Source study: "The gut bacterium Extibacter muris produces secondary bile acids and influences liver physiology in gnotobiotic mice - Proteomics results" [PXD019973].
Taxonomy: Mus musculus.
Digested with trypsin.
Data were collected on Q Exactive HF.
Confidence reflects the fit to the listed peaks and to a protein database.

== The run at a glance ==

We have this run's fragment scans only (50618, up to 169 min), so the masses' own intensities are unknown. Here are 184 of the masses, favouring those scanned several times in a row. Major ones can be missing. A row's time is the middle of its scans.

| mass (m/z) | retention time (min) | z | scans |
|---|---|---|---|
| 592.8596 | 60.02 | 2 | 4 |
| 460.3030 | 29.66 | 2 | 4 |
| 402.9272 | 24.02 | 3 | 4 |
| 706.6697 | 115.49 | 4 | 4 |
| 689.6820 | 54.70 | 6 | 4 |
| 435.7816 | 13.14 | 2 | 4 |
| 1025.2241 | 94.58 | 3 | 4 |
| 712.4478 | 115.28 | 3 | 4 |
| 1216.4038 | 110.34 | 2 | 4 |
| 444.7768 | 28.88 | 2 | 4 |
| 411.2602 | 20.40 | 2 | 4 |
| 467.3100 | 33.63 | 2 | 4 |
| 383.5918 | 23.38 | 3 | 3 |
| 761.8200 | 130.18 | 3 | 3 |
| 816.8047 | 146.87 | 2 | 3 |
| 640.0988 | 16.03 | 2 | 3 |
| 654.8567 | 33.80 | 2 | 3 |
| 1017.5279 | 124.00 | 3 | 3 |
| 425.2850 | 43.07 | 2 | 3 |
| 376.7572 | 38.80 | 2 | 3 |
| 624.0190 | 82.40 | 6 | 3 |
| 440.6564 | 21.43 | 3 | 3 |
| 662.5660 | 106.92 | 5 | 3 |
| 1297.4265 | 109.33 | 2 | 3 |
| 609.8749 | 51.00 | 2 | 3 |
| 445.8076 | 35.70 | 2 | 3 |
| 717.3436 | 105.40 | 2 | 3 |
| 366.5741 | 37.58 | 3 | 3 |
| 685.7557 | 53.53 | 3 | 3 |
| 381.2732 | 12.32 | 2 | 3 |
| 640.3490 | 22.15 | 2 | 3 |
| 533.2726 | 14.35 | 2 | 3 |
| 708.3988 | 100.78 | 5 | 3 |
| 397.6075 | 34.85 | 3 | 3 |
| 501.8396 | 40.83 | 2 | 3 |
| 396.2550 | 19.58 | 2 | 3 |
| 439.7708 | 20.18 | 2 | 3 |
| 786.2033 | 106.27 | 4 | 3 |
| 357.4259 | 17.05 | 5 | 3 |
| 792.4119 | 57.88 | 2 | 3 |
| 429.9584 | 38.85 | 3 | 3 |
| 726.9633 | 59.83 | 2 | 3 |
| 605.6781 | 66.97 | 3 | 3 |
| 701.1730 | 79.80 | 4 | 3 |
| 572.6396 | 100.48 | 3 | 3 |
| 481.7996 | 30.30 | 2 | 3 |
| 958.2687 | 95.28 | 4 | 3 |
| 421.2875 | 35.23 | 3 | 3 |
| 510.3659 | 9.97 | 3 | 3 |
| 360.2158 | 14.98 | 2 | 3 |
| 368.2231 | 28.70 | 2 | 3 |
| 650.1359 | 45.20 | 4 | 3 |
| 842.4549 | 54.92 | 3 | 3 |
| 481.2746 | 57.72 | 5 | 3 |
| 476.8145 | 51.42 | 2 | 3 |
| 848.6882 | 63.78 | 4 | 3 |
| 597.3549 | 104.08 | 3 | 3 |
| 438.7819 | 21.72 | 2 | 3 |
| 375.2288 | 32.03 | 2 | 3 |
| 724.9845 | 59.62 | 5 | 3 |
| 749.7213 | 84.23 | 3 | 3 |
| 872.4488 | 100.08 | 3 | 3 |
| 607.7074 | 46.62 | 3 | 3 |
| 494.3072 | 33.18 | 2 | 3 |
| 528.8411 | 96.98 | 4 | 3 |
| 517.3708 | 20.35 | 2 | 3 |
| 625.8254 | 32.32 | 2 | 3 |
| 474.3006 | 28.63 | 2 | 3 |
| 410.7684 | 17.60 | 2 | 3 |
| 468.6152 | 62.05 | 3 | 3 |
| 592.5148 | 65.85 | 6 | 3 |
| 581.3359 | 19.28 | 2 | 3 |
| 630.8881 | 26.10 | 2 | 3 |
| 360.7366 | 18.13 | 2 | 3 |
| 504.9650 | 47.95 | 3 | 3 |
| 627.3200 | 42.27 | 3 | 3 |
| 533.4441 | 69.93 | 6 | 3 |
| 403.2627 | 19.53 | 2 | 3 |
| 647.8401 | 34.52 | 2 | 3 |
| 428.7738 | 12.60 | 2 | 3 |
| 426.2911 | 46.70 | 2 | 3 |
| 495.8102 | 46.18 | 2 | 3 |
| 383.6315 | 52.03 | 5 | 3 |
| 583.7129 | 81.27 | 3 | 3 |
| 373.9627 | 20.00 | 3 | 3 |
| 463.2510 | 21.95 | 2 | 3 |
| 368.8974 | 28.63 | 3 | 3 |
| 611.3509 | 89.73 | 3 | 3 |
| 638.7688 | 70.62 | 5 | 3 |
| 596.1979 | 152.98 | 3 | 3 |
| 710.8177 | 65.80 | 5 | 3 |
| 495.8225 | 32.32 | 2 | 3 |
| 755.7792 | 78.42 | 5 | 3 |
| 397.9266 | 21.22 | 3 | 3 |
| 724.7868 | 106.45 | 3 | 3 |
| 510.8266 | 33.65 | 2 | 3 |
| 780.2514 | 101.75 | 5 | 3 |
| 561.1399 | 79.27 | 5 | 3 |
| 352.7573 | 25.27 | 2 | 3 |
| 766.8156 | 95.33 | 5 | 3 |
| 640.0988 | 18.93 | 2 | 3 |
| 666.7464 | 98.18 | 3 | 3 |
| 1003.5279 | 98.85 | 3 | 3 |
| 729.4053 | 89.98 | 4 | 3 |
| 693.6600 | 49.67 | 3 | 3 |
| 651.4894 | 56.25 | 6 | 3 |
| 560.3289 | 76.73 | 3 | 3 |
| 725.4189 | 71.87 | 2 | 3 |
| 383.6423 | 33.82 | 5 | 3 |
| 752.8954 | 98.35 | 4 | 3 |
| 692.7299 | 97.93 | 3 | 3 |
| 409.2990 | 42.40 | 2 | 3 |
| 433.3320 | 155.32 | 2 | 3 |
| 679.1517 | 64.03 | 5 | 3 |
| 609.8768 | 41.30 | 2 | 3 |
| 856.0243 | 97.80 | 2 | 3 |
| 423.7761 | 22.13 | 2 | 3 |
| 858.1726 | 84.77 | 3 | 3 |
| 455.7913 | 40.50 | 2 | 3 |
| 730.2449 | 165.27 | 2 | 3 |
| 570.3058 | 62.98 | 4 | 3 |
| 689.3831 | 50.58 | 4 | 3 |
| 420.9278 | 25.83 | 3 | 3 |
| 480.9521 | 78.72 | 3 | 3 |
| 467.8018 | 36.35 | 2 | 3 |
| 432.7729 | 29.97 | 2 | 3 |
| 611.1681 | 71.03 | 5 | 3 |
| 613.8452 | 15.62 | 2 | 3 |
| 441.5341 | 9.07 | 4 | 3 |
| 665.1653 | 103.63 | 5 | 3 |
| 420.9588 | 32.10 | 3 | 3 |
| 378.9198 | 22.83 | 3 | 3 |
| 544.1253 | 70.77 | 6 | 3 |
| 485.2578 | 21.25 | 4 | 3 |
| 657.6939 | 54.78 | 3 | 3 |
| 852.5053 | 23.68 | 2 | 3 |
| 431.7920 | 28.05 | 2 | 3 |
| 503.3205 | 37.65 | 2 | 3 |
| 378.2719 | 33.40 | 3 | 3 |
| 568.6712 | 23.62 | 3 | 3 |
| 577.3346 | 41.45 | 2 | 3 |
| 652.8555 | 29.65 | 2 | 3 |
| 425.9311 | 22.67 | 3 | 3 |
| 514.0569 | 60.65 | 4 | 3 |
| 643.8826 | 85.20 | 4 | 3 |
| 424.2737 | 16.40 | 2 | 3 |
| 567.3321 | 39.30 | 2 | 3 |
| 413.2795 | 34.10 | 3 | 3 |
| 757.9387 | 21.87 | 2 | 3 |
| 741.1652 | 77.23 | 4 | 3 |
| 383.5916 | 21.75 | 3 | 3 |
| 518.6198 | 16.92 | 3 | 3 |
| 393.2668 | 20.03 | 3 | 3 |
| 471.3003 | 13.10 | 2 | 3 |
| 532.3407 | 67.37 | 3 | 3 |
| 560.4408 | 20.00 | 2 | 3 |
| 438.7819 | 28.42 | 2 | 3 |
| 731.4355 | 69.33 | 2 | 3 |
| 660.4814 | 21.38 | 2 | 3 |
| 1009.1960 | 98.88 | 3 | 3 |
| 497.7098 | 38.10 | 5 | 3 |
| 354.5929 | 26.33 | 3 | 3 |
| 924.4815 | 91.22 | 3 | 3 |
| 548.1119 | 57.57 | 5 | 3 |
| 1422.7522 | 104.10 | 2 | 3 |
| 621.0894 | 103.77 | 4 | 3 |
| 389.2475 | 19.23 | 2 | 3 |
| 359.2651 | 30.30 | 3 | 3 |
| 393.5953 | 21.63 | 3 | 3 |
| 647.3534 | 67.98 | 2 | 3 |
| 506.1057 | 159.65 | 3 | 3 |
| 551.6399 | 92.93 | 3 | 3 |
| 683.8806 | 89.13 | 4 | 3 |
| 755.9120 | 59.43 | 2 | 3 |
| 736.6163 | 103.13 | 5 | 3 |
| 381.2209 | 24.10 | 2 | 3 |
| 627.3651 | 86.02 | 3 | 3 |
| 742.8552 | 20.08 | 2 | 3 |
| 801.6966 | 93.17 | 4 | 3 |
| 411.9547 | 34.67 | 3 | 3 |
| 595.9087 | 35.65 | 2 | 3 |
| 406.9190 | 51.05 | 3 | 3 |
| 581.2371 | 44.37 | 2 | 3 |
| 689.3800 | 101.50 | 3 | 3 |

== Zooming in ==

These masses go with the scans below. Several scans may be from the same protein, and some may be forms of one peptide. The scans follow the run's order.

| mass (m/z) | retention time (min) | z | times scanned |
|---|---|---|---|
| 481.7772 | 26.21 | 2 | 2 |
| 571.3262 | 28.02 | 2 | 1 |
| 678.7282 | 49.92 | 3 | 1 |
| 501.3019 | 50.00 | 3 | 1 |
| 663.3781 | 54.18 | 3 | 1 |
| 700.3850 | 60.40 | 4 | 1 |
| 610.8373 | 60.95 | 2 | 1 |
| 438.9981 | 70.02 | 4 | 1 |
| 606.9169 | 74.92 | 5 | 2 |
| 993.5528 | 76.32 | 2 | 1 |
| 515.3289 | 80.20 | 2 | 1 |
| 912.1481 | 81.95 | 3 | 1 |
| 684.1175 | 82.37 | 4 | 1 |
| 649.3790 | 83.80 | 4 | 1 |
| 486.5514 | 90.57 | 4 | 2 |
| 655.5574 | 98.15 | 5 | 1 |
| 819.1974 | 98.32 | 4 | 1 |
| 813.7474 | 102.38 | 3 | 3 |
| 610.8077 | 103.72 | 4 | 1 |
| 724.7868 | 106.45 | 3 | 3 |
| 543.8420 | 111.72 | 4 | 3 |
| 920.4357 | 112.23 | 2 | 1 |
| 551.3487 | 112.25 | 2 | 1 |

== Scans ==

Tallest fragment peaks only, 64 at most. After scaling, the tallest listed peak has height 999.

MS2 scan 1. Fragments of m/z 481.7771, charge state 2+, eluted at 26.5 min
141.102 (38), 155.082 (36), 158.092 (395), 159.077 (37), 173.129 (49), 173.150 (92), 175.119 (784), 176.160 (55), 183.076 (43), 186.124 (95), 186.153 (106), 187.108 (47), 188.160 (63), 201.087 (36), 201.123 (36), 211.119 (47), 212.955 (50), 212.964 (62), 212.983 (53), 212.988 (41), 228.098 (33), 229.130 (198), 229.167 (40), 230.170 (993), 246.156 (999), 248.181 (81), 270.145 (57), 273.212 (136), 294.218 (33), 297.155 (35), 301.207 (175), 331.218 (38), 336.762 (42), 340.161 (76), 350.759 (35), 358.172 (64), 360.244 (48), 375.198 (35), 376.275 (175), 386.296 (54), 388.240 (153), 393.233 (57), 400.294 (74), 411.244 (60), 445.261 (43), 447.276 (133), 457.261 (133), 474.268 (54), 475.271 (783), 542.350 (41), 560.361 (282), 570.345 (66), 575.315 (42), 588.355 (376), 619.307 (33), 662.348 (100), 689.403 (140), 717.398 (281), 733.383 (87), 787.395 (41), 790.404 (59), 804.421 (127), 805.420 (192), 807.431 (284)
Matched peaks: 175.119 y(1) +R | 246.156 y(2) +A | 375.198 y(3) +E | 575.315 y(5) +SI | 662.348 y(6) +S | 301.207 b(1) +[+229.1629]-A | 388.240 b(2) +S | 475.271 b(3) +S | 588.355 b(4) +I | 717.398 b(5) +E | 158.092 y(1)-NH3 | 229.130 y(2)-NH3 | 358.172 y(3)-NH3 | 457.261 b(3)-H2O | 570.345 b(4)-H2O | 273.212 a(1) | 360.244 a(2) | 447.276 a(3) | 560.361 a(4) | 689.403 a(5) | 173.129 internal-SI-CO | 183.076 internal-EA-H2O | 201.087 internal-EA | 201.123 internal-SI | 230.170 whole tag
Top hit: [+229.1629]-ASSIEAR
ID confidence: secure
From: Endoplasmic reticulum resident protein 29 (Erp29, P57759)

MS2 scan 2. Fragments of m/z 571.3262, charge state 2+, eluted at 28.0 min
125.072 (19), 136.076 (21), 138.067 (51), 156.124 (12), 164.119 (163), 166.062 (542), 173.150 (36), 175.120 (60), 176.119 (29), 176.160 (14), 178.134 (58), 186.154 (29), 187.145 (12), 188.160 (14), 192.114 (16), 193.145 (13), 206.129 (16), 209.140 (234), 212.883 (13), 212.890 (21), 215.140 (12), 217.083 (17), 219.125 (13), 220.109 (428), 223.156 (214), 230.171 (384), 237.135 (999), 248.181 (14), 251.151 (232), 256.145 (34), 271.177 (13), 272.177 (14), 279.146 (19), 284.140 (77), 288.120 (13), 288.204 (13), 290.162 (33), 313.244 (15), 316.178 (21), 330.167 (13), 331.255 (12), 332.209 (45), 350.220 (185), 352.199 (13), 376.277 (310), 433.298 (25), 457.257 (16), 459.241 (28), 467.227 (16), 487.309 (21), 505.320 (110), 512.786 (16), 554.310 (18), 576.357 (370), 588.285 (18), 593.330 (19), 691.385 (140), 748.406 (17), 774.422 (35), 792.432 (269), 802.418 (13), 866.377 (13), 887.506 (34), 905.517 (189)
Matched peaks: 376.277 y(1) +K[+229.1629] | 505.320 y(2) +E | 576.357 y(3) +A | 691.385 y(4) +D | 792.432 y(5) +T | 905.517 y(6) +L | 237.135 b(2) +VH | 350.220 b(3) +L | 487.309 y(2)-H2O | 774.422 y(5)-H2O | 887.506 y(6)-H2O | 512.786 y(7)-H2O²⁺ | 219.125 b(2)-H2O | 332.209 b(3)-H2O | 209.140 a(2) | 187.145 internal-LT-CO | 215.140 internal-LT | 217.083 internal-TD | 223.156 internal-HL-CO | 251.151 internal-HL | 288.120 internal-TDA | 330.167 internal-LTD | 352.199 internal-HLT | 467.227 internal-HLTD | 230.171 whole tag
Top hit: VHLTDAEK[+229.1629]
ID confidence: secure
From: Hemoglobin subunit beta-1 (Hbb-b1, P02088) (or a close relative)

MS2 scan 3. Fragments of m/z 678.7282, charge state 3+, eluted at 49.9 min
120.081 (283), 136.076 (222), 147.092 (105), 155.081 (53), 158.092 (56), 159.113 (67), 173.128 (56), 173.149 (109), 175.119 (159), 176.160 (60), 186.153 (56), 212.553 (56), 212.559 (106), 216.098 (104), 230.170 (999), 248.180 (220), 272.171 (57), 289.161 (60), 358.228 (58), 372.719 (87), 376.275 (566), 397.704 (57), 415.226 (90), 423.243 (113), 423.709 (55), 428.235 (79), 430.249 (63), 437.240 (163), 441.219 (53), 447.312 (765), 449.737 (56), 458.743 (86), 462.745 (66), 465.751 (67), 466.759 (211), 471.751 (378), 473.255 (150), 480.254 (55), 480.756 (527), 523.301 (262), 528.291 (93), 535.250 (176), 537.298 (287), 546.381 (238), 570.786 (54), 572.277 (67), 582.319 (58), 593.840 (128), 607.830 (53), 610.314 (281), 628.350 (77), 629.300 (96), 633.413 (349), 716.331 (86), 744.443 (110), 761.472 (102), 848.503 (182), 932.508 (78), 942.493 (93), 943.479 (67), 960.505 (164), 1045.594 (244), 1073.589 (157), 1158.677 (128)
Matched peaks: 376.275 y(1) +K[+229.1629] | 447.312 y(2) +A | 546.381 y(3) +V | 633.413 y(4) +S | 761.472 y(5) +Q | 848.503 y(6) +S | 437.240 b(6)²⁺ | 960.505 b(7) +S | 480.756 b(7)²⁺ | 1073.589 b(8) +L | 537.298 b(8)²⁺ | 593.840 b(9)²⁺ +L | 744.443 y(5)-NH3 | 428.235 b(6)-H2O²⁺ | 942.493 b(7)-H2O | 943.479 b(7)-NH3 | 471.751 b(7)-H2O²⁺ | 528.291 b(8)-H2O²⁺ | 628.350 b(10)-H2O²⁺ | 932.508 a(7) | 1045.594 a(8) | 216.098 internal-NT | 230.170 whole tag
Top hit: [+229.1629]-RGNNTTSLLSQSVAK[+229.1629]
ID confidence: secure
From: Cytochrome b-c1 complex subunit 2, mitochondrial (Uqcrc2, Q9DB77)

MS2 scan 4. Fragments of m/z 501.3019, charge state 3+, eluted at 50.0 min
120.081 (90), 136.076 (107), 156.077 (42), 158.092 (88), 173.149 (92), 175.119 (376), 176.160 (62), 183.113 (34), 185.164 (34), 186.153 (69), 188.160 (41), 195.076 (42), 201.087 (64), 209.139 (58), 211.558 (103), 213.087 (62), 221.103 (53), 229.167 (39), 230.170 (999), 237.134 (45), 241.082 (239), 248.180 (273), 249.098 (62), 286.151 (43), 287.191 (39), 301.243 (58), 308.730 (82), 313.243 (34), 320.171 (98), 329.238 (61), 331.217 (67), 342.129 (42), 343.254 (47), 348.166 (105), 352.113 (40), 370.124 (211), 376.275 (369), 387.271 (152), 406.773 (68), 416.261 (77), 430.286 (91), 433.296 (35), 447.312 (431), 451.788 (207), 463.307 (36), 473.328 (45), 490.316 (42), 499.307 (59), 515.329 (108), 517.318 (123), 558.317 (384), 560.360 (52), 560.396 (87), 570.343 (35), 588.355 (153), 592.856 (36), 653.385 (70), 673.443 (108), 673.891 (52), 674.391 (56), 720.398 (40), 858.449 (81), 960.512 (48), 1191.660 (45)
Matched peaks: 175.119 y(1) +R | 387.271 y(3) +VL | 858.449 y(8) | 287.191 b(1) +[+229.1629]-G | 406.773 b(4)²⁺ +K[+229.1629]PA | 558.317 b(7)²⁺ +MGD | 158.092 y(1)-NH3 | 230.170 whole tag
Top hit: [+229.1629]-GK[+229.1629]PAMGDVLR
ID confidence: probable
From: FMR1-interacting protein NUFIP2 (Nufip2, Q5F2E7)
Likely interfering peptide: [+229.1629]-TVSAMQHVLQR [z=3] - 416.261 y(3) | 430.286 b(2) | 515.329 y(4) | 517.318 b(3) | 588.355 b(4)

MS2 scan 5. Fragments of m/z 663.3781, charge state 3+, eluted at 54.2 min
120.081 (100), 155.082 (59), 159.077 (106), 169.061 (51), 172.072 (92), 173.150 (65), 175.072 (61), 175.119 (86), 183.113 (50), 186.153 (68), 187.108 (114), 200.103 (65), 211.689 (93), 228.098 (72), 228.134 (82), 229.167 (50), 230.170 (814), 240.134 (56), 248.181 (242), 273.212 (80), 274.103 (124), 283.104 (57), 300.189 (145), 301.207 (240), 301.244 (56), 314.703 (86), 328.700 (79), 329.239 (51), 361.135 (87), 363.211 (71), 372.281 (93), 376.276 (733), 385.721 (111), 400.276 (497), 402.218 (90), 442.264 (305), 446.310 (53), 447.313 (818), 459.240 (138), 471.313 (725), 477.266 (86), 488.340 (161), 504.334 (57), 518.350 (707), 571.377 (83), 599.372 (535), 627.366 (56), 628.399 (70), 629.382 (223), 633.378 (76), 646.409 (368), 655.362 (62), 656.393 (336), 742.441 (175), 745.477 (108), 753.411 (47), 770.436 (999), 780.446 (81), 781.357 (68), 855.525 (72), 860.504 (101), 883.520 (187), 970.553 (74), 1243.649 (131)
Matched peaks: 376.276 y(1) +K[+229.1629] | 447.313 y(2) +A | 518.350 y(3) +A | 646.409 y(4) +Q | 745.477 y(5) +V | 860.504 y(6) +D | 301.207 b(1) +[+229.1629]-A | 400.276 b(2) +V | 471.313 b(3) +A | 599.372 b(4) +Q | 656.393 b(5) +G | 770.436 b(6) +N | 883.520 b(7) +L | 970.553 b(8) +S | 1243.649 b(11) +SAD | 628.399 y(4)-H2O | 629.382 y(4)-NH3 | 753.411 b(6)-NH3 | 273.212 a(1) | 372.281 a(2) | 571.377 a(4) | 742.441 a(6) | 855.525 a(7) | 159.077 internal-SA | 172.072 internal-GN | 175.072 internal-SS | 200.103 internal-AQ | 228.134 internal-NL | 274.103 internal-SAD | 361.135 internal-SSAD | 230.170 whole tag
Top hit: [+229.1629]-AVAQGNLSSADVQAAK[+229.1629]
ID confidence: secure
From: Cytochrome b-c1 complex subunit 2, mitochondrial (Uqcrc2, Q9DB77)

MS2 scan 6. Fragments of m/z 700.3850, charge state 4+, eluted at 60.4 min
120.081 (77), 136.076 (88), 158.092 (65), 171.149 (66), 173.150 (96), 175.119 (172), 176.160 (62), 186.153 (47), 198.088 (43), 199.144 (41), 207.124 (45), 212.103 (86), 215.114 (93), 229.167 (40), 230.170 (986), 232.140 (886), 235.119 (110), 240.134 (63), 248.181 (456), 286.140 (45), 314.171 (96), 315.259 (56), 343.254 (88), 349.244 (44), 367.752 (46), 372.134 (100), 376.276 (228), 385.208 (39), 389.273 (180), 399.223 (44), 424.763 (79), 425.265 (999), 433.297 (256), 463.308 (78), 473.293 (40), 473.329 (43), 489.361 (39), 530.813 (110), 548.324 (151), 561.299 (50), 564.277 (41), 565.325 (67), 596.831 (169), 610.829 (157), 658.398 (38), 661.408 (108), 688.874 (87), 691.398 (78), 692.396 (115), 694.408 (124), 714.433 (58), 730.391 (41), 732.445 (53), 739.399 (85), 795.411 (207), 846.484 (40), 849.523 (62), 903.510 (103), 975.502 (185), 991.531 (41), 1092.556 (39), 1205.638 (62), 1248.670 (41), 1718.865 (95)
Matched peaks: 175.119 y(1) +R | 232.140 y(2) +G | 561.299 y(5) +TLD | 795.411 y(7) +PH | 975.502 y(18)²⁺ | 367.752 b(2)²⁺ +[+229.1629]-FK[+229.1629] | 849.523 b(3) +D | 425.265 b(3)²⁺ | 530.813 b(5)²⁺ +PN | 610.829 b(6)²⁺ +C[+57.0215] | 688.874 b(8)²⁺ +VG | 739.399 b(9)²⁺ +T | 158.092 y(1)-NH3 | 215.114 y(2)-NH3 | 1092.556 y(10)-NH3 | 1205.638 y(11)-NH3 | 730.391 b(9)-H2O²⁺ | 349.244 a(1) | 207.124 internal-PH-CO | 212.103 internal-PN | 235.119 internal-PH | 286.140 internal-LDG | 372.134 internal-PNC[+57.0215] | 473.293 internal-K[+229.1629]D | 564.277 internal-PHTLD | 120.081 imm(F) | 230.170 whole tag
Top hit: [+229.1629]-FK[+229.1629]DPNC[+57.0215]VGTVLASRPHTLDGR
ID confidence: secure
From: DAZ-associated protein 1 (Dazap1, Q9JII5)

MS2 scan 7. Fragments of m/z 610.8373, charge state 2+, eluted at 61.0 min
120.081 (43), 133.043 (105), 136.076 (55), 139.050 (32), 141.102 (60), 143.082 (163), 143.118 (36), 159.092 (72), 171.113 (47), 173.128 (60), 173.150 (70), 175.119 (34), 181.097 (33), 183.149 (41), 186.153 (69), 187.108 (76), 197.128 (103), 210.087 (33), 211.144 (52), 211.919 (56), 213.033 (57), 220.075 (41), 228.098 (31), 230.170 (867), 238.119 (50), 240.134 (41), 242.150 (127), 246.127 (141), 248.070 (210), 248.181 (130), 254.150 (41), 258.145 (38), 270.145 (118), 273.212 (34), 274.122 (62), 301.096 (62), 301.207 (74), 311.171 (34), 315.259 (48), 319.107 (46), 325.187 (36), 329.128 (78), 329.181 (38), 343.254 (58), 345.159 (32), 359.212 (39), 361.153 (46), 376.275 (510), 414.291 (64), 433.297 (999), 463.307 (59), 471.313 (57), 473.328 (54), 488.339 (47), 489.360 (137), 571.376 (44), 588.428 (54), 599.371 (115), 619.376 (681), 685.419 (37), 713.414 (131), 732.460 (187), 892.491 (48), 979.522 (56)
Matched peaks: 376.275 y(1) +K[+229.1629] | 433.297 y(2) +G | 619.376 y(3) +W | 732.460 y(4) +L | 892.491 y(5) +C[+57.0215] | 979.522 y(6) +S | 143.082 b(2) +AA | 242.150 b(3) +V | 329.181 b(4) +S | 311.171 b(4)-H2O | 143.118 internal-AV-CO | 171.113 internal-AV | 187.108 internal-VS | 220.075 internal-SC[+57.0215]-CO | 240.134 internal-AVS-H2O | 246.127 internal-C[+57.0215]L-CO | 248.070 internal-SC[+57.0215] | 258.145 internal-AVS | 274.122 internal-C[+57.0215]L | 361.153 internal-SC[+57.0215]L | 133.043 imm(C(cam)) | 159.092 imm(W) | 230.170 whole tag
Top hit: AAVSC[+57.0215]LWGK[+229.1629]
ID confidence: secure
From: Hemoglobin subunit beta-1 (Hbb-b1, P02088) (or a close relative)

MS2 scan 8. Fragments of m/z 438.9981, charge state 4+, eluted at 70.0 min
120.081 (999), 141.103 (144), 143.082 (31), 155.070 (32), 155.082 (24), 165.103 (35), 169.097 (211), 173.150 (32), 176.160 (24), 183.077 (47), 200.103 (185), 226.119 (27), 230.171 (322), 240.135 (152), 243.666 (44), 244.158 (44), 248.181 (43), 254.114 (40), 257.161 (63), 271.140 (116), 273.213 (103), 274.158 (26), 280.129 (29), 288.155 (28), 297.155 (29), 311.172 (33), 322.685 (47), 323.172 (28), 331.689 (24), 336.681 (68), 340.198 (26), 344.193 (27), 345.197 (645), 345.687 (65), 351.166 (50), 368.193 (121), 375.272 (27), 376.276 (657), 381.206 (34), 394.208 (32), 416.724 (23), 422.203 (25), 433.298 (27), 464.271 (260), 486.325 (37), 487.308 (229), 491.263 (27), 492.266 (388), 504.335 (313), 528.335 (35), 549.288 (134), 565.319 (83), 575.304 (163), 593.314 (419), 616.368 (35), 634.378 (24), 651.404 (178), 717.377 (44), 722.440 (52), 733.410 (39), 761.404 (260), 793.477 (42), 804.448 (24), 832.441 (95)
Matched peaks: 376.276 y(1) +K[+229.1629] | 504.335 y(2) +Q | 651.404 y(3) +F | 722.440 y(4) +A | 793.477 y(5) +A | 345.197 b(1) +[+229.1629]-D | 492.266 b(2) +F | 593.314 b(3) +T | 761.404 b(5) +PA | 832.441 b(6) +A | 486.325 y(2)-H2O | 487.308 y(2)-NH3 | 244.158 y(2)-NH3²⁺ | 634.378 y(3)-NH3 | 575.304 b(3)-H2O | 464.271 a(2) | 565.319 a(3) | 733.410 a(5) | 804.448 a(6) | 141.103 internal-PA-CO | 143.082 internal-AA | 169.097 internal-PA | 200.103 internal-AQ | 240.135 internal-PAA | 271.140 internal-AAQ | 368.193 internal-PAAQ | 120.081 imm(F) | 230.171 whole tag
Top hit: [+229.1629]-DFTPAAQAAFQK[+229.1629]
ID confidence: secure
From: Hemoglobin subunit beta-1 (Hbb-b1, P02088) (or a close relative)

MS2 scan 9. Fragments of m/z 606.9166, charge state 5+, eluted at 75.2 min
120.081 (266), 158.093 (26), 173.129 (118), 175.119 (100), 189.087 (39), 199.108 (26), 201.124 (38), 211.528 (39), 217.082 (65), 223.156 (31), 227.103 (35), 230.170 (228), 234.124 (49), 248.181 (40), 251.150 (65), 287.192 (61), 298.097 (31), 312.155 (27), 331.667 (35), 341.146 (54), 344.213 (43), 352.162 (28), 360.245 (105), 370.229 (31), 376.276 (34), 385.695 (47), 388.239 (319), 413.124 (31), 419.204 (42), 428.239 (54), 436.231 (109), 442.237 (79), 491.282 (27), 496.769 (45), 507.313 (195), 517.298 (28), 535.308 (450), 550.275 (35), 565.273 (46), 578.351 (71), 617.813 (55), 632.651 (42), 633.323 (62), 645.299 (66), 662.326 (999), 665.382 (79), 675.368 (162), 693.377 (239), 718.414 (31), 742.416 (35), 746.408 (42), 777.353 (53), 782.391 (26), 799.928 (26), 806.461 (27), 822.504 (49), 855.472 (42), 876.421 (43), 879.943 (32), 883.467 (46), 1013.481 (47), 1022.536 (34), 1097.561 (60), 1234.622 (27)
Matched peaks: 175.119 y(1) +R | 436.231 y(3) +NF | 565.273 y(4) +E | 662.326 y(5) +P | 331.667 y(5)²⁺ | 777.353 y(6) +D | 876.421 y(7) +V | 1013.481 y(8) +H | 742.416 y(10)²⁺ +K[+229.1629]L | 799.928 y(11)²⁺ +D | 879.943 y(12)²⁺ +C[+57.0215] | 632.651 y(13)³⁺ +H | 287.192 b(1) +[+229.1629]-G | 388.239 b(2) +T | 535.308 b(3) +F | 693.377 b(5) +AS | 806.461 b(6) +L | 1022.536 b(8) +SE | 158.093 y(1)-NH3 | 419.204 y(3)-NH3 | 645.299 y(5)-NH3 | 370.229 b(2)-H2O | 517.298 b(3)-H2O | 675.368 b(5)-H2O | 360.245 a(2) | 507.313 a(3) | 665.382 a(5) | 173.129 internal-SL-CO | 189.087 internal-SE-CO | 199.108 internal-PE-CO | 201.124 internal-SL | 217.082 internal-SE | 223.156 internal-LH-CO | 227.103 internal-PE | 251.150 internal-LH | 298.097 internal-HC[+57.0215] | 312.155 internal-VDP | 341.146 internal-PEN | 352.162 internal-HVD | 413.124 internal-HC[+57.0215]D | 633.323 internal-C[+57.0215]DK[+229.1629] | 746.408 internal-C[+57.0215]DK[+229.1629]L | 120.081 imm(F) | 230.170 whole tag
Top hit: [+229.1629]-GTFASLSELHC[+57.0215]DK[+229.1629]LHVDPENFR
ID confidence: secure
From: Hemoglobin subunit beta-1 (Hbb-b1, P02088) (or a close relative)

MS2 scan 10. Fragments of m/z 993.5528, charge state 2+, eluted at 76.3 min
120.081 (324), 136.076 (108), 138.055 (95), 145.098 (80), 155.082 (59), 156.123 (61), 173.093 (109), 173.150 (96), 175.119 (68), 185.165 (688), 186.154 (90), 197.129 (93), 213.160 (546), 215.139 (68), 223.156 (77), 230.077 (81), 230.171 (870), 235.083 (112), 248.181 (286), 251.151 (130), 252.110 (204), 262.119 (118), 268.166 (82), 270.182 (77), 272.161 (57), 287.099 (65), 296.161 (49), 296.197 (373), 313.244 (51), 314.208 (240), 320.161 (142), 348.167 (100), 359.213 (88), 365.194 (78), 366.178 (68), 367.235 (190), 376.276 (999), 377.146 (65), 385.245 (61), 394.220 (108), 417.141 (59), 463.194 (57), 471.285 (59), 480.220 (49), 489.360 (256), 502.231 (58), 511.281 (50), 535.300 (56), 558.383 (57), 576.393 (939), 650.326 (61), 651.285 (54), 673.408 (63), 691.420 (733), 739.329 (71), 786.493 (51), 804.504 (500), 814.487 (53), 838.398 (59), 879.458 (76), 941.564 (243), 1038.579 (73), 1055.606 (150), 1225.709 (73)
Matched peaks: 376.276 y(1) +K[+229.1629] | 489.360 y(2) +L | 576.393 y(3) +S | 691.420 y(4) +D | 804.504 y(5) +L | 941.564 y(6) +H | 1055.606 y(7) +N | 1225.709 y(9) +GL | 213.160 b(2) +VI | 314.208 b(3) +T | 385.245 b(4) +A | 558.383 y(3)-H2O | 673.408 y(4)-H2O | 786.493 y(5)-H2O | 1038.579 y(7)-NH3 | 296.197 b(3)-H2O | 367.235 b(4)-H2O | 185.165 a(2) | 145.098 internal-TA-CO | 155.082 internal-TA-H2O | 173.093 internal-TA | 197.129 internal-IT-H2O | 215.139 internal-IT | 223.156 internal-HL-CO | 230.077 internal-ND | 251.151 internal-HL | 252.110 internal-NH | 262.119 internal-FN | 287.099 internal-NDG | 320.161 internal-TAF | 365.194 internal-LNH | 366.178 internal-HLD | 377.146 internal-FND | 480.220 internal-NHLD | 120.081 imm(F) | 230.171 whole tag
Top hit: VITAFNDGLNHLDSLK[+229.1629]
ID confidence: probable
From: Hemoglobin subunit beta-1 (Hbb-b1, P02088) (or a close relative)

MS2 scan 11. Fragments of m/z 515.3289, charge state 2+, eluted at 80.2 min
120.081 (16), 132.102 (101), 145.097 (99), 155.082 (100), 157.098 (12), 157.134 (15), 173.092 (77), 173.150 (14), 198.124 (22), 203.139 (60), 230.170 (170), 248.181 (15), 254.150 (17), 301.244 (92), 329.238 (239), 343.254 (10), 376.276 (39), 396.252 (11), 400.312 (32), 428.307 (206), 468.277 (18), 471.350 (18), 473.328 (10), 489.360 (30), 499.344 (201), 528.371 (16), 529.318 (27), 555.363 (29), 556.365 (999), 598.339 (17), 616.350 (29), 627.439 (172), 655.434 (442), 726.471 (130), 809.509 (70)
Matched peaks: 132.102 y(1) +L | 203.139 y(2) +A | 329.238 b(1) +[+229.1629]-V | 428.307 b(2) +V | 499.344 b(3) +A | 556.365 b(4) +G | 655.434 b(5) +V | 726.471 b(6) +A | 809.509 b(7)-H2O | 301.244 a(1) | 400.312 a(2) | 471.350 a(3) | 528.371 a(4) | 627.439 a(5) | 145.097 internal-AT-CO | 155.082 internal-AT-H2O | 157.098 internal-GV | 173.092 internal-AT | 230.170 whole tag
Top hit: [+229.1629]-VVAGVATAL
ID confidence: secure
From: Hemoglobin subunit beta-1 (Hbb-b1, P02088) (or a close relative)

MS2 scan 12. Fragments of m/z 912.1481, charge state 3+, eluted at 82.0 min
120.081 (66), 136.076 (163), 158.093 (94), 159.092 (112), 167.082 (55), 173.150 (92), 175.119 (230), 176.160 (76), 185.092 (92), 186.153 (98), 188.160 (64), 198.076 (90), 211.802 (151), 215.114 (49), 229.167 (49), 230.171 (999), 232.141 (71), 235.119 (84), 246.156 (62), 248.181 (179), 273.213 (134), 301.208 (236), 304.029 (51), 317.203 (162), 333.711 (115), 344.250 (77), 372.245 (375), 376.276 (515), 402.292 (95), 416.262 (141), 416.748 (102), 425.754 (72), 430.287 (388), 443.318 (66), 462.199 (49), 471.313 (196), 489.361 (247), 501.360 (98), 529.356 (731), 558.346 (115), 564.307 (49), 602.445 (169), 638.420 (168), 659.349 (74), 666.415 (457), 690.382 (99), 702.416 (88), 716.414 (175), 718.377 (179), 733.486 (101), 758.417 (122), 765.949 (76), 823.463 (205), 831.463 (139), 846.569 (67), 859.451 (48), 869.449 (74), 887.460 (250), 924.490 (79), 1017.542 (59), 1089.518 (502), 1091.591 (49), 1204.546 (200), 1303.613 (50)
Matched peaks: 175.119 y(1) +R | 232.141 y(2) +G | 416.262 y(4) +AL | 659.349 y(7) +GGE | 758.417 y(8) +V | 887.460 y(9) +E | 1089.518 y(11) +SD | 1204.546 y(12) +N[+0.9840] | 1303.613 y(13) +V | 859.451 y(15)²⁺ +GK[+229.1629] | 301.208 b(1) +[+229.1629]-A | 372.245 b(2) +A | 471.313 b(3) +V | 558.346 b(4) +S | 718.377 b(5) +C[+57.0215] | 831.463 b(6) +L | 1017.542 b(7) +W | 716.414 b(9)²⁺ +GK[+229.1629] | 765.949 b(10)²⁺ +V | 823.463 b(11)²⁺ +N[+0.9840] | 924.490 b(13)²⁺ +SD | 158.093 y(1)-NH3 | 215.114 y(2)-NH3 | 869.449 y(9)-H2O | 273.213 a(1) | 344.250 a(2) | 443.318 a(3) | 690.382 a(5) | 159.092 imm(W) | 230.171 whole tag
Top hit: [+229.1629]-AAVSC[+57.0215]LWGK[+229.1629]VN[+0.9840]SDEVGGEALGR
ID confidence: secure
From: Hemoglobin subunit beta-1 (Hbb-b1, P02088) (or a close relative)

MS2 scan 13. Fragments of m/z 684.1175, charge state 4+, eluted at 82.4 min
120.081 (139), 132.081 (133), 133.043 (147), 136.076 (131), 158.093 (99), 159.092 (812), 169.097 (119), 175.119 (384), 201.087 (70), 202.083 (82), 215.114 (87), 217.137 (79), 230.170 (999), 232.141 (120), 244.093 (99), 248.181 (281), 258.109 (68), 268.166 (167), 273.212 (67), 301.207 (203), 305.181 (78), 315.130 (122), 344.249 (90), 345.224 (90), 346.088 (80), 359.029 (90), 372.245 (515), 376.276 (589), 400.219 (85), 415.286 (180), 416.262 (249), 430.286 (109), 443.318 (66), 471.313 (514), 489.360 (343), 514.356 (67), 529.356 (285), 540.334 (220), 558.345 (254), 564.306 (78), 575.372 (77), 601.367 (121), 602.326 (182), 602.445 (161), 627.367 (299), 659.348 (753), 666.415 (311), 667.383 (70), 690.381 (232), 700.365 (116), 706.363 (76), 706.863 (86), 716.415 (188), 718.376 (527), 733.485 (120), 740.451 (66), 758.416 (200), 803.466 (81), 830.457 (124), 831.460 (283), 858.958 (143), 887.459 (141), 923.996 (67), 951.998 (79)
Against scan 12, the neutral mass is about 0.98 Da lighter. The peaks in common include scan 12's b(6), b(9)²⁺, y(1), y(2), y(4), y(7), y(8) and y(9). Moved by the same mass, divided by the ion's charge: that scan's b(13)²⁺ to 923.996, y(15)²⁺ to 858.958.
Matched peaks: 175.119 y(1) +R | 232.141 y(2) +G | 345.224 y(3) +L | 416.262 y(4) +A | 602.326 y(6) +GE | 659.348 y(7) +G | 758.416 y(8) +V | 887.459 y(9) +E | 858.958 y(15)²⁺ | 951.998 y(16)²⁺ +W | 301.207 b(1) +[+229.1629]-A | 372.245 b(2) +A | 471.313 b(3) +V | 558.345 b(4) +S | 718.376 b(5) +C[+57.0215] | 831.460 b(6) +L | 716.415 b(9)²⁺ +WGK[+229.1629] | 923.996 b(13)²⁺ | 158.093 y(1)-NH3 | 215.114 y(2)-NH3 | 540.334 b(4)-H2O | 700.365 b(5)-H2O | 273.212 a(1) | 344.249 a(2) | 443.318 a(3) | 690.381 a(5) | 803.466 a(6) | 201.087 internal-EA | 202.083 internal-NS | 244.093 internal-GGE | 258.109 internal-GEA | 315.130 internal-GGEA | 415.286 internal-GK[+229.1629] | 514.356 internal-GK[+229.1629]V | 601.367 internal-WGK[+229.1629] | 133.043 imm(C(cam)) | 159.092 imm(W) | 230.170 whole tag
Top hit: [+229.1629]-AAVSC[+57.0215]LWGK[+229.1629]VNSDEVGGEALGR
ID confidence: secure
From: Hemoglobin subunit beta-1 (Hbb-b1, P02088) (or a close relative)

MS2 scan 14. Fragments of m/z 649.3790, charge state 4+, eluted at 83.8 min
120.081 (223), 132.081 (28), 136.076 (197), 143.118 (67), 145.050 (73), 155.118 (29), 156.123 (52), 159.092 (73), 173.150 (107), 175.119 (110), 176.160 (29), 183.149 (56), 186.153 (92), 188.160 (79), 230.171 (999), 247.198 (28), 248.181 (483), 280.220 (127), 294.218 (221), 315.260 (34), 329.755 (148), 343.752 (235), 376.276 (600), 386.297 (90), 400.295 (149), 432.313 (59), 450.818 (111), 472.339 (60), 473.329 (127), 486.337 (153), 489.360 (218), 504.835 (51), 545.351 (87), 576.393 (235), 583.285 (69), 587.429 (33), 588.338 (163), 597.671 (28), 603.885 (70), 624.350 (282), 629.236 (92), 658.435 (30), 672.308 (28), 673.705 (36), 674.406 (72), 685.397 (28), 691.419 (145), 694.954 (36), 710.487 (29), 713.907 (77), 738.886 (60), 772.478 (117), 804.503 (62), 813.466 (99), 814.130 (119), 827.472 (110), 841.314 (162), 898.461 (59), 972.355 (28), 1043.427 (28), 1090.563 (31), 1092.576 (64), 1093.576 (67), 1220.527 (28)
Compared with scan 10, the neutral mass is about 608.40 Da heavier. Shared peaks include that scan's y(1), y(2), y(3), y(4) and y(5).
Matched peaks: 376.276 y(1) +K[+229.1629] | 489.360 y(2) +L | 576.393 y(3) +S | 691.419 y(4) +D | 804.503 y(5) +L | 738.886 y(11)²⁺ | 898.461 y(14)²⁺ +TAF | 587.429 b(1) +[+229.1629]-K[+229.1629] | 294.218 b(1)²⁺ | 343.752 b(2)²⁺ +V | 400.295 b(3)²⁺ +I | 450.818 b(4)²⁺ +T | 486.337 b(5)²⁺ +A | 685.397 b(8)²⁺ +FND[+21.9819] | 713.907 b(9)²⁺ +G | 827.472 b(11)²⁺ +LN | 597.671 b(12)³⁺ +H | 673.705 b(14)³⁺ +LD | 120.081 imm(F) | 230.171 whole tag
Top hit: [+229.1629]-K[+229.1629]VITAFNDGLNHLDSLK[+229.1629] with a sodium ion in place of a proton (+21.982 Da) (unlocalised)
ID confidence: probable
From: Hemoglobin subunit beta-1 (Hbb-b1, P02088) (or a close relative)

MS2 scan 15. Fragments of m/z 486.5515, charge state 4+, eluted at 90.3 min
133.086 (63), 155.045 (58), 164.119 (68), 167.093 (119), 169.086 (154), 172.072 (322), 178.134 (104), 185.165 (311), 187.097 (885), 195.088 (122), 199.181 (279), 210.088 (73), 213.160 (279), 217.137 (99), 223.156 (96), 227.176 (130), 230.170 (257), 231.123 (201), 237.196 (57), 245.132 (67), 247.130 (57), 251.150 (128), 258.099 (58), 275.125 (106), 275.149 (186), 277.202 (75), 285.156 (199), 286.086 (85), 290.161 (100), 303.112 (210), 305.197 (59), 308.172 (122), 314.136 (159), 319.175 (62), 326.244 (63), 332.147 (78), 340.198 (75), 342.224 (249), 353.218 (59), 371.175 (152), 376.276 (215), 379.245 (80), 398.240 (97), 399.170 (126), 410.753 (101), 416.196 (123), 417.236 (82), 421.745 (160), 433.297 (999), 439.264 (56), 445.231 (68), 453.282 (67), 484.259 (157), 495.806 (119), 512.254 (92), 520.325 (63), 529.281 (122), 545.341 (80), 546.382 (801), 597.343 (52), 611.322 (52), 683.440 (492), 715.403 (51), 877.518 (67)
Matched peaks: 376.276 y(1) +K[+229.1629] | 433.297 y(2) +G | 546.382 y(3) +L | 683.440 y(4) +H | 342.224 y(4)²⁺ | 410.753 y(5)²⁺ +H | 877.518 y(6) +G | 439.264 y(6)²⁺ | 495.806 y(7)²⁺ +L | 545.341 y(8)²⁺ +V | 227.176 b(2) +LL | 398.240 b(4) +GN | 529.281 b(5) +M | 512.254 b(5)-NH3 | 199.181 a(2) | 285.156 internal-LGN | 303.112 internal-GNM | 308.172 internal-LGH | 326.244 internal-IVI | 332.147 internal-GHH | 416.196 internal-LGNM | 445.231 internal-LGHH | 230.170 whole tag
Top hit: LLGNMIVIVLGHHLGK[+229.1629]
ID confidence: secure
From: Hemoglobin subunit beta-1 (Hbb-b1, P02088) (or a close relative)

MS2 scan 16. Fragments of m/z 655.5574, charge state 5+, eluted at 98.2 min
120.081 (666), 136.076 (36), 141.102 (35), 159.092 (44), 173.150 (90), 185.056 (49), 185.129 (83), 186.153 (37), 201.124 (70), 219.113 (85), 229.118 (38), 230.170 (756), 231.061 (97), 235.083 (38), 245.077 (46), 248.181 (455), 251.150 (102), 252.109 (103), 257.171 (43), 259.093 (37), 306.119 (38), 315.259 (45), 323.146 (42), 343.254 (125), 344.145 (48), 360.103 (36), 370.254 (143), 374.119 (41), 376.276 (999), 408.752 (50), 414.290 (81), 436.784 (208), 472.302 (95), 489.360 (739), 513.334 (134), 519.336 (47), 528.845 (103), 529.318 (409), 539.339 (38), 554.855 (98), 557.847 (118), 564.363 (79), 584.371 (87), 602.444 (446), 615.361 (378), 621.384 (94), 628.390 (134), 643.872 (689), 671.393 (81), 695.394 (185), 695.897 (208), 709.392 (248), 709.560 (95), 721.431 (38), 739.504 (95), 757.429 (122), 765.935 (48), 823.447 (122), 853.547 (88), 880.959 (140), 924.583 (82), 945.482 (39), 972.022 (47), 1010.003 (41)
Matched peaks: 376.276 y(1) +K[+229.1629] | 489.360 y(2) +I | 602.444 y(3) +L | 739.504 y(4) +H | 370.254 y(4)²⁺ | 853.547 y(5) +N | 924.583 y(6) +A | 519.336 y(7)²⁺ +L | 554.855 y(8)²⁺ +A | 628.390 y(9)²⁺ +F | 343.254 b(1) +[+229.1629]-L | 414.290 b(2) +A | 529.318 b(3) +D | 757.429 b(5) +ID | 557.847 b(6)²⁺ +K[+229.1629] | 615.361 b(7)²⁺ +D | 643.872 b(8)²⁺ +G | 709.392 b(9)²⁺ +M | 765.935 b(10)²⁺ +L | 823.447 b(11)²⁺ +D | 880.959 b(12)²⁺ +D | 945.482 b(13)²⁺ +E | 1010.003 b(14)²⁺ +E | 315.259 a(1) | 185.129 internal-AL | 201.124 internal-DI-CO | 219.113 internal-FA | 229.118 internal-DI | 231.061 internal-DD | 245.077 internal-DE | 251.150 internal-HL | 252.109 internal-NH | 259.093 internal-EE | 323.146 internal-ANH | 344.145 internal-DID | 360.103 internal-DDE | 374.119 internal-DEE | 120.081 imm(F) | 230.170 whole tag
Top hit: [+229.1629]-LADIDK[+229.1629]DGMLDDEEFALANHLIK[+229.1629]
ID confidence: secure
From: EH domain-containing protein 3 (Ehd3, Q9QXY6)

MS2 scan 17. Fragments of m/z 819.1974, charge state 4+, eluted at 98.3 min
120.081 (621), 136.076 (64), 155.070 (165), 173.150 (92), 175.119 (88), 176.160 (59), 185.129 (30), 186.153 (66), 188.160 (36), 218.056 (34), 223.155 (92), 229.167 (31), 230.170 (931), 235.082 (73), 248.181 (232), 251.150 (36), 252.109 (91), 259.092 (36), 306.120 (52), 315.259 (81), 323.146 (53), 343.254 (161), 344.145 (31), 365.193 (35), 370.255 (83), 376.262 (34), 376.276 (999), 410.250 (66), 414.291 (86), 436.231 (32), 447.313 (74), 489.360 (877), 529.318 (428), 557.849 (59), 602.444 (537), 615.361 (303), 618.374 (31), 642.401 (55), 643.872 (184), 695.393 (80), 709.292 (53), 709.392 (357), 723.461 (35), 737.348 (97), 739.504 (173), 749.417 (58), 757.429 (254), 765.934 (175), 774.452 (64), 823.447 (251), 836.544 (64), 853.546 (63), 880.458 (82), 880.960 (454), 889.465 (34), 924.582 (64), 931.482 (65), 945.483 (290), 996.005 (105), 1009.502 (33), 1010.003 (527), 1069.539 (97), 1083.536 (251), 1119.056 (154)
Same neutral mass as scan 16, at another charge and at about the same time. Recurring here: that scan's b(14)²⁺, y(1), y(2), y(3), y(4), y(4)²⁺, y(5) and y(6).
Matched peaks: 376.276 y(1) +K[+229.1629] | 489.360 y(2) +I | 602.444 y(3) +L | 739.504 y(4) +H | 370.255 y(4)²⁺ | 853.546 y(5) +N | 924.582 y(6) +A | 343.254 b(1) +[+229.1629]-L | 414.291 b(2) +A | 529.318 b(3) +D | 642.401 b(4) +I | 757.429 b(5) +D | 557.849 b(6)²⁺ +K[+229.1629] | 615.361 b(7)²⁺ +D | 643.872 b(8)²⁺ +G | 709.392 b(9)²⁺ +M | 765.934 b(10)²⁺ +L | 823.447 b(11)²⁺ +D | 880.960 b(12)²⁺ +D | 945.483 b(13)²⁺ +E | 1010.003 b(14)²⁺ +E | 1083.536 b(15)²⁺ +F | 1119.056 b(16)²⁺ +A | 315.259 a(1) | 185.129 internal-AL | 223.155 internal-HL-CO | 251.150 internal-HL | 252.109 internal-NH | 259.092 internal-EE | 323.146 internal-ANH | 344.145 internal-DID | 365.193 internal-NHL | 436.231 internal-LANH | 120.081 imm(F) | 230.170 whole tag
Top hit: [+229.1629]-LADIDK[+229.1629]DGMLDDEEFALANHLIK[+229.1629]
ID confidence: secure
From: EH domain-containing protein 3 (Ehd3, Q9QXY6)

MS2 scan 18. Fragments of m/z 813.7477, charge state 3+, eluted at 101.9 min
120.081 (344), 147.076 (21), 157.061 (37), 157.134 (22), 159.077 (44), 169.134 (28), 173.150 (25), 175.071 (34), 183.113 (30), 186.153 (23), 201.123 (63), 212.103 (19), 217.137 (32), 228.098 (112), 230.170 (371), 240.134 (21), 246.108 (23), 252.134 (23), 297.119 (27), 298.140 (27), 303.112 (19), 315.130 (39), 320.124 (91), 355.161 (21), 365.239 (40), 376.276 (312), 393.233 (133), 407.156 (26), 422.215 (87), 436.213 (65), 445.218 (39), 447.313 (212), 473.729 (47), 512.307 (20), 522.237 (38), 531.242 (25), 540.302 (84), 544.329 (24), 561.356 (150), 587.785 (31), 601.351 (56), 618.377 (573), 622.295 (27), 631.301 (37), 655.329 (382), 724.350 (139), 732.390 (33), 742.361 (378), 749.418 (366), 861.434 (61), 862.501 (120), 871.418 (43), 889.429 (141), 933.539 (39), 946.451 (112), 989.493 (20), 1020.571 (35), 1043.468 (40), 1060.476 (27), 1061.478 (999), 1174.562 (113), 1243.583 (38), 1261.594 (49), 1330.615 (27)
Matched peaks: 376.276 y(1) +K[+229.1629] | 447.313 y(2) +A | 561.356 y(3) +N | 618.377 y(4) +G | 749.418 y(5) +M | 862.501 y(6) +I | 933.539 y(7) +A | 1020.571 y(8) +S | 393.233 b(1) +[+229.1629]-Y | 540.302 b(2) +F | 655.329 b(3) +D | 742.361 b(4) +S | 889.429 b(5) +F | 946.451 b(6) +G | 1061.478 b(7) +D | 1174.562 b(8) +L | 1261.594 b(9) +S | 544.329 y(3)-NH3 | 601.351 y(4)-NH3 | 732.390 y(5)-NH3 | 724.350 b(4)-H2O | 871.418 b(5)-H2O | 1043.468 b(7)-H2O | 1243.583 b(9)-H2O | 1330.615 b(10)-H2O | 365.239 a(1) | 512.307 a(2) | 861.434 a(5) | 147.076 internal-SS-CO | 157.061 internal-SS-H2O | 159.077 internal-SA | 175.071 internal-SS | 183.113 internal-LS-H2O | 201.123 internal-LS | 228.098 internal-SSA-H2O | 246.108 internal-SSA | 303.112 internal-MGN | 320.124 internal-FGD | 407.156 internal-DSFG | 120.081 imm(F) | 230.170 whole tag
Top hit: [+229.1629]-YFDSFGDLSSASAIMGNAK[+229.1629]
ID confidence: secure
From: Hemoglobin subunit beta-1 (Hbb-b1, P02088) (or a close relative)

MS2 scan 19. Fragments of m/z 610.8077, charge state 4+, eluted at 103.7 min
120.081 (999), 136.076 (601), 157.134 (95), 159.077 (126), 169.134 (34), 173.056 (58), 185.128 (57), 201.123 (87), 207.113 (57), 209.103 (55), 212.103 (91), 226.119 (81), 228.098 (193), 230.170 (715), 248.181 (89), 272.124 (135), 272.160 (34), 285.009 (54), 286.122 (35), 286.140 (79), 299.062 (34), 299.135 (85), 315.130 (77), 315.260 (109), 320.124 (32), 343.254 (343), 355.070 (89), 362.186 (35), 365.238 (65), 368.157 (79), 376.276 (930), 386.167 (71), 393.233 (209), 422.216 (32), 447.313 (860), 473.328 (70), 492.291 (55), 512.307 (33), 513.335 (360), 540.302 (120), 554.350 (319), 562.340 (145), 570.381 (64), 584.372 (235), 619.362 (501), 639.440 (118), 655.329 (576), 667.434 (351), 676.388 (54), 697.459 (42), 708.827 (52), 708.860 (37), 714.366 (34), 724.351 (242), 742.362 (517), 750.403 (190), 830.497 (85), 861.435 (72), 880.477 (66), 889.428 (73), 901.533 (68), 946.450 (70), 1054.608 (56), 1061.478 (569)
Relative to scan 18, this peptide measures about 0.98 Da heavier. Shared peaks include scan 18's b(2), b(3), b(4), b(5), b(6), b(7), y(1) and y(2). Moved by the same mass: scan 18's y(3) to 562.340, y(4) to 619.362, y(5) to 750.403.
Matched peaks: 376.276 y(1) +K[+229.1629] | 447.313 y(2) +A | 562.340 y(3) +N[+0.9840] | 619.362 y(4) +G | 750.403 y(5) +M | 393.233 b(1) +[+229.1629]-Y | 540.302 b(2) +F | 655.329 b(3) +D | 742.362 b(4) +S | 889.428 b(5) +F | 946.450 b(6) +G | 1061.478 b(7) +D | 724.351 b(4)-H2O | 365.238 a(1) | 512.307 a(2) | 714.366 a(4) | 861.435 a(5) | 157.134 internal-AI-CO | 159.077 internal-SA | 173.056 internal-GD | 185.128 internal-AI | 201.123 internal-LS | 272.160 internal-SAI | 286.140 internal-GDL | 320.124 internal-FGD | 120.081 imm(F) | 136.076 imm(Y) | 230.170 whole tag
Top hit: [+229.1629]-YFDSFGDLSSASAIMGN[+0.9840]AK[+229.1629]
ID confidence: secure
From: Hemoglobin subunit beta-1 (Hbb-b1, P02088) (or a close relative)

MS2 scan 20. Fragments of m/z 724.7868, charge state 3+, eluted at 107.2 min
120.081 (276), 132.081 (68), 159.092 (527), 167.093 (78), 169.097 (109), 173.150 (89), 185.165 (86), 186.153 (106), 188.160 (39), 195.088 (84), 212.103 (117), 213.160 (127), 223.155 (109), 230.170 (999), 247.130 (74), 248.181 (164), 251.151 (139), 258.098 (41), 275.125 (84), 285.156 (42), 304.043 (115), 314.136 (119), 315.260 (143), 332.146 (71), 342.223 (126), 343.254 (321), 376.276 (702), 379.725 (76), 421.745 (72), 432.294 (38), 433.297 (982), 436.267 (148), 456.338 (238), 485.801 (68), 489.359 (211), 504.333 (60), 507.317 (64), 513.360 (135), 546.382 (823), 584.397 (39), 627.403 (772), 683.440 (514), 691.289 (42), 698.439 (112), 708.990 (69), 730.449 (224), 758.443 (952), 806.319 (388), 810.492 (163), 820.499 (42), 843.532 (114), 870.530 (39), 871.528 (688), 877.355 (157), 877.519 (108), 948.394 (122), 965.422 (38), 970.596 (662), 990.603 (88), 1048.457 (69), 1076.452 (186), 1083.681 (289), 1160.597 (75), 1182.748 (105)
Relative to scan 15, the neutral mass is about 229.16 Da heavier. The peaks in common include scan 15's y(1), y(2), y(3), y(4), y(4)²⁺ and y(6). Moved by the same mass: that scan's b(2) to 456.338, b(4) to 627.403, b(5) to 758.443.
Matched peaks: 376.276 y(1) +K[+229.1629] | 433.297 y(2) +G | 546.382 y(3) +L | 683.440 y(4) +H | 342.223 y(4)²⁺ | 820.499 y(5) +H | 877.519 y(6) +G | 990.603 y(7) +L | 343.254 b(1) +[+229.1629]-L | 456.338 b(2) +L | 513.360 b(3) +G | 627.403 b(4) +N | 758.443 b(5) +M | 871.528 b(6) +I | 970.596 b(7) +V | 1083.681 b(8) +I | 1182.748 b(9) +V | 870.530 b(14)²⁺ | 315.260 a(1) | 730.449 a(5) | 843.532 a(6) | 167.093 internal-GH-CO | 185.165 internal-IV-CO | 195.088 internal-GH | 213.160 internal-IV | 223.155 internal-HL-CO | 247.130 internal-HH-CO | 251.151 internal-HL | 275.125 internal-HH | 285.156 internal-LGN | 332.146 internal-GHH | 230.170 whole tag
Top hit: [+229.1629]-LLGNMIVIVLGHHLGK[+229.1629]
ID confidence: secure
From: Hemoglobin subunit beta-1 (Hbb-b1, P02088) (or a close relative)

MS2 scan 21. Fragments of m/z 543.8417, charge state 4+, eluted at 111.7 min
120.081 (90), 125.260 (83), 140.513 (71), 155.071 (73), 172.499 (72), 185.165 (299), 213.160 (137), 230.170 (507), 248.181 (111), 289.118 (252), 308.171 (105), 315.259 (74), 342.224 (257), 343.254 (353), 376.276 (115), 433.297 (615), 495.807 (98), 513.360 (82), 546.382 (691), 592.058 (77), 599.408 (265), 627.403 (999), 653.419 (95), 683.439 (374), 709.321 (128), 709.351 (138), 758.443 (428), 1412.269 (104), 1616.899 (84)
The same neutral mass as scan 20, at another charge, but 5 min later. Shared peaks include that scan's b(3), b(4), b(5), y(1), y(2), y(3), y(4) and y(4)²⁺.
Matched peaks: 376.276 y(1) +K[+229.1629] | 433.297 y(2) +G | 546.382 y(3) +L | 683.439 y(4) +H | 342.224 y(4)²⁺ | 495.807 y(7)²⁺ +LGH | 343.254 b(1) +[+229.1629]-L | 513.360 b(3) +LG | 627.403 b(4) +N | 758.443 b(5) +M | 315.259 a(1) | 599.408 a(4) | 185.165 internal-IV-CO | 213.160 internal-IV | 308.171 internal-LGH | 230.170 whole tag
Top hit: [+229.1629]-LLGNMIVIVLGHHLGK[+229.1629]
ID confidence: secure
From: Hemoglobin subunit beta-1 (Hbb-b1, P02088) (or a close relative)

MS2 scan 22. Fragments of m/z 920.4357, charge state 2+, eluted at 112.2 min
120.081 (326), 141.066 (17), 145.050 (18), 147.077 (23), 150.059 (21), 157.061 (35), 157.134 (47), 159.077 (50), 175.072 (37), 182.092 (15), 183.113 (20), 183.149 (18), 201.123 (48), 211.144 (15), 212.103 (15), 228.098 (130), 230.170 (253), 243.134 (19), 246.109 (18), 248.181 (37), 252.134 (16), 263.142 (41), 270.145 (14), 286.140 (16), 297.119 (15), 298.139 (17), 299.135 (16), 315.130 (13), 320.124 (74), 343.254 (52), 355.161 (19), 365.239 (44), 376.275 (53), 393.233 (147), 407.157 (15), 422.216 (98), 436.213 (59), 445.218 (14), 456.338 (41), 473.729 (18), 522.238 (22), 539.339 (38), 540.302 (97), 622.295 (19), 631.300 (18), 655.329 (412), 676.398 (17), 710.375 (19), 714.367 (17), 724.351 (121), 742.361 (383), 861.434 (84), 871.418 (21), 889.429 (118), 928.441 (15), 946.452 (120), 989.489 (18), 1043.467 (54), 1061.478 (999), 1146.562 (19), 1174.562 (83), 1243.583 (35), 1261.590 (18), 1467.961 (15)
Compared with scan 18, the neutral mass is about 599.36 Da lighter. The peaks in common include scan 18's b(2), b(3), b(4), b(5), b(6), b(7), b(8) and b(9). Shifted by that mass: scan 18's y(5) to 150.059 (y(1) here), y(6) to 263.142 (y(2) here).
Matched peaks: 150.059 y(1) +M | 263.142 y(2) +I | 393.233 b(1) +[+229.1629]-Y | 540.302 b(2) +F | 655.329 b(3) +D | 742.361 b(4) +S | 889.429 b(5) +F | 946.452 b(6) +G | 1061.478 b(7) +D | 1174.562 b(8) +L | 1261.590 b(9) +S | 724.351 b(4)-H2O | 871.418 b(5)-H2O | 928.441 b(6)-H2O | 1043.467 b(7)-H2O | 1243.583 b(9)-H2O | 365.239 a(1) | 714.367 a(4) | 861.434 a(5) | 1146.562 a(8) | 141.066 internal-SA-H2O | 147.077 internal-SS-CO | 157.061 internal-SS-H2O | 159.077 internal-SA | 175.072 internal-SS | 183.113 internal-LS-H2O | 201.123 internal-LS | 228.098 internal-SSA-H2O | 246.109 internal-SSA | 286.140 internal-GDL | 320.124 internal-FGD | 407.157 internal-DSFG | 120.081 imm(F) | 230.170 whole tag
Top hit: [+229.1629]-YFDSFGDLSSASAIM
ID confidence: secure
From: Hemoglobin subunit beta-1 (Hbb-b1, P02088) (or a close relative)

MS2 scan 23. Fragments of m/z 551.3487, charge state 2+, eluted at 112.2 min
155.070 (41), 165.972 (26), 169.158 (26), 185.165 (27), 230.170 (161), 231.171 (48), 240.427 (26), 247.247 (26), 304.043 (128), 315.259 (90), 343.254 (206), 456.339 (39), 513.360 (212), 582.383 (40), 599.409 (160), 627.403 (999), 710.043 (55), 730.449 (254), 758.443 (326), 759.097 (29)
Relative to scan 21, this peptide measures about 1070.65 Da lighter. Recurring here: that scan's b(1), b(3), b(4) and b(5).
Matched peaks: 231.171 y(2) +VI | 343.254 b(1) +[+229.1629]-L | 456.339 b(2) +L | 513.360 b(3) +G | 627.403 b(4) +N | 758.443 b(5) +M | 315.259 a(1) | 599.409 a(4) | 730.449 a(5) | 230.170 whole tag
Top hit: [+229.1629]-LLGNMIVI
ID confidence: favoured
Other candidates: [+229.1629]-LLGNMLVI [outside chance]
From: Hemoglobin subunit beta-1 (Hbb-b1, P02088) (or a close relative)

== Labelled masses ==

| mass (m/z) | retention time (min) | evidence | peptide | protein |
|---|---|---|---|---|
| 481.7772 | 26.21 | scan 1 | [+229.1629]-ASSIEAR | Erp29 |
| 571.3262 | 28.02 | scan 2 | VHLTDAEK[+229.1629] | Hbb-b1 (or a close relative) |
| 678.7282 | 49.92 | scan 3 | [+229.1629]-RGNNTTSLLSQSVAK[+229.1629] | Uqcrc2 |
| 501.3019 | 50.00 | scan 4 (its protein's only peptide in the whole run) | [+229.1629]-GK[+229.1629]PAMGDVLR | Nufip2 (rests on one peptide) |
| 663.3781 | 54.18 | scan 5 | [+229.1629]-AVAQGNLSSADVQAAK[+229.1629] | Uqcrc2 |
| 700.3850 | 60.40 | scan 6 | [+229.1629]-FK[+229.1629]DPNC[+57.0215]VGTVLASRPHTLDGR | Dazap1 |
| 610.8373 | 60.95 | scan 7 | AAVSC[+57.0215]LWGK[+229.1629] | Hbb-b1 (or a close relative) |
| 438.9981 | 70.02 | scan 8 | [+229.1629]-DFTPAAQAAFQK[+229.1629] | Hbb-b1 (or a close relative) |
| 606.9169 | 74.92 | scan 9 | [+229.1629]-GTFASLSELHC[+57.0215]DK[+229.1629]LHVDPENFR | Hbb-b1 (or a close relative) |
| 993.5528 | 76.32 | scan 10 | VITAFNDGLNHLDSLK[+229.1629] | Hbb-b1 (or a close relative) |
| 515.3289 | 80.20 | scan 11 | [+229.1629]-VVAGVATAL | Hbb-b1 (or a close relative) |
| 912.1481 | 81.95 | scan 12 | [+229.1629]-AAVSC[+57.0215]LWGK[+229.1629]VN[+0.9840]SDEVGGEALGR | Hbb-b1 (or a close relative) |
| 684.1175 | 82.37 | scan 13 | [+229.1629]-AAVSC[+57.0215]LWGK[+229.1629]VNSDEVGGEALGR | Hbb-b1 (or a close relative) |
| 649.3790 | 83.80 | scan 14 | [+229.1629]-K[+229.1629]VITAFNDGLNHLDSLK[+229.1629] with a sodium ion in place of a proton (+21.982 Da); the site is not settled | Hbb-b1 (or a close relative) |
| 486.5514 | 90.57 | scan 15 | LLGNMIVIVLGHHLGK[+229.1629] | Hbb-b1 (or a close relative) |
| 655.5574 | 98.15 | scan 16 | [+229.1629]-LADIDK[+229.1629]DGMLDDEEFALANHLIK[+229.1629] | Ehd3 |
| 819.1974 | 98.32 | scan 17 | [+229.1629]-LADIDK[+229.1629]DGMLDDEEFALANHLIK[+229.1629] | Ehd3 |
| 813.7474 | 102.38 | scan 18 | [+229.1629]-YFDSFGDLSSASAIMGNAK[+229.1629] | Hbb-b1 (or a close relative) |
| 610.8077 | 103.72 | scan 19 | [+229.1629]-YFDSFGDLSSASAIMGN[+0.9840]AK[+229.1629] | Hbb-b1 (or a close relative) |
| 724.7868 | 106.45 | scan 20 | [+229.1629]-LLGNMIVIVLGHHLGK[+229.1629] | Hbb-b1 (or a close relative) |
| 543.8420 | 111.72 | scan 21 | [+229.1629]-LLGNMIVIVLGHHLGK[+229.1629] | Hbb-b1 (or a close relative) |
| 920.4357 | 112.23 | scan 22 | [+229.1629]-YFDSFGDLSSASAIM | Hbb-b1 (or a close relative) |
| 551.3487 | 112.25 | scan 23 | [+229.1629]-LLGNMIVI (I or L uncertain) | Hbb-b1 (or a close relative) |

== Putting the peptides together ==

- Scans 2, 7, 8, 9, 10, 11, 12, 13, 14, 15, 18, 19, 20, 21, 22 and 23: 12 peptides of Hemoglobin subunit beta-1 (Hbb-b1, P02088). These scans cover residues 2-31, 42-60 and 67-142 of its 147 residues. 6 of the peptides could also come from a close relative.
- Scans 3 and 5: 2 peptides of Cytochrome b-c1 complex subunit 2, mitochondrial (Uqcrc2, Q9DB77). These scans cover residues 301-315 and 360-375 of its 453 residues.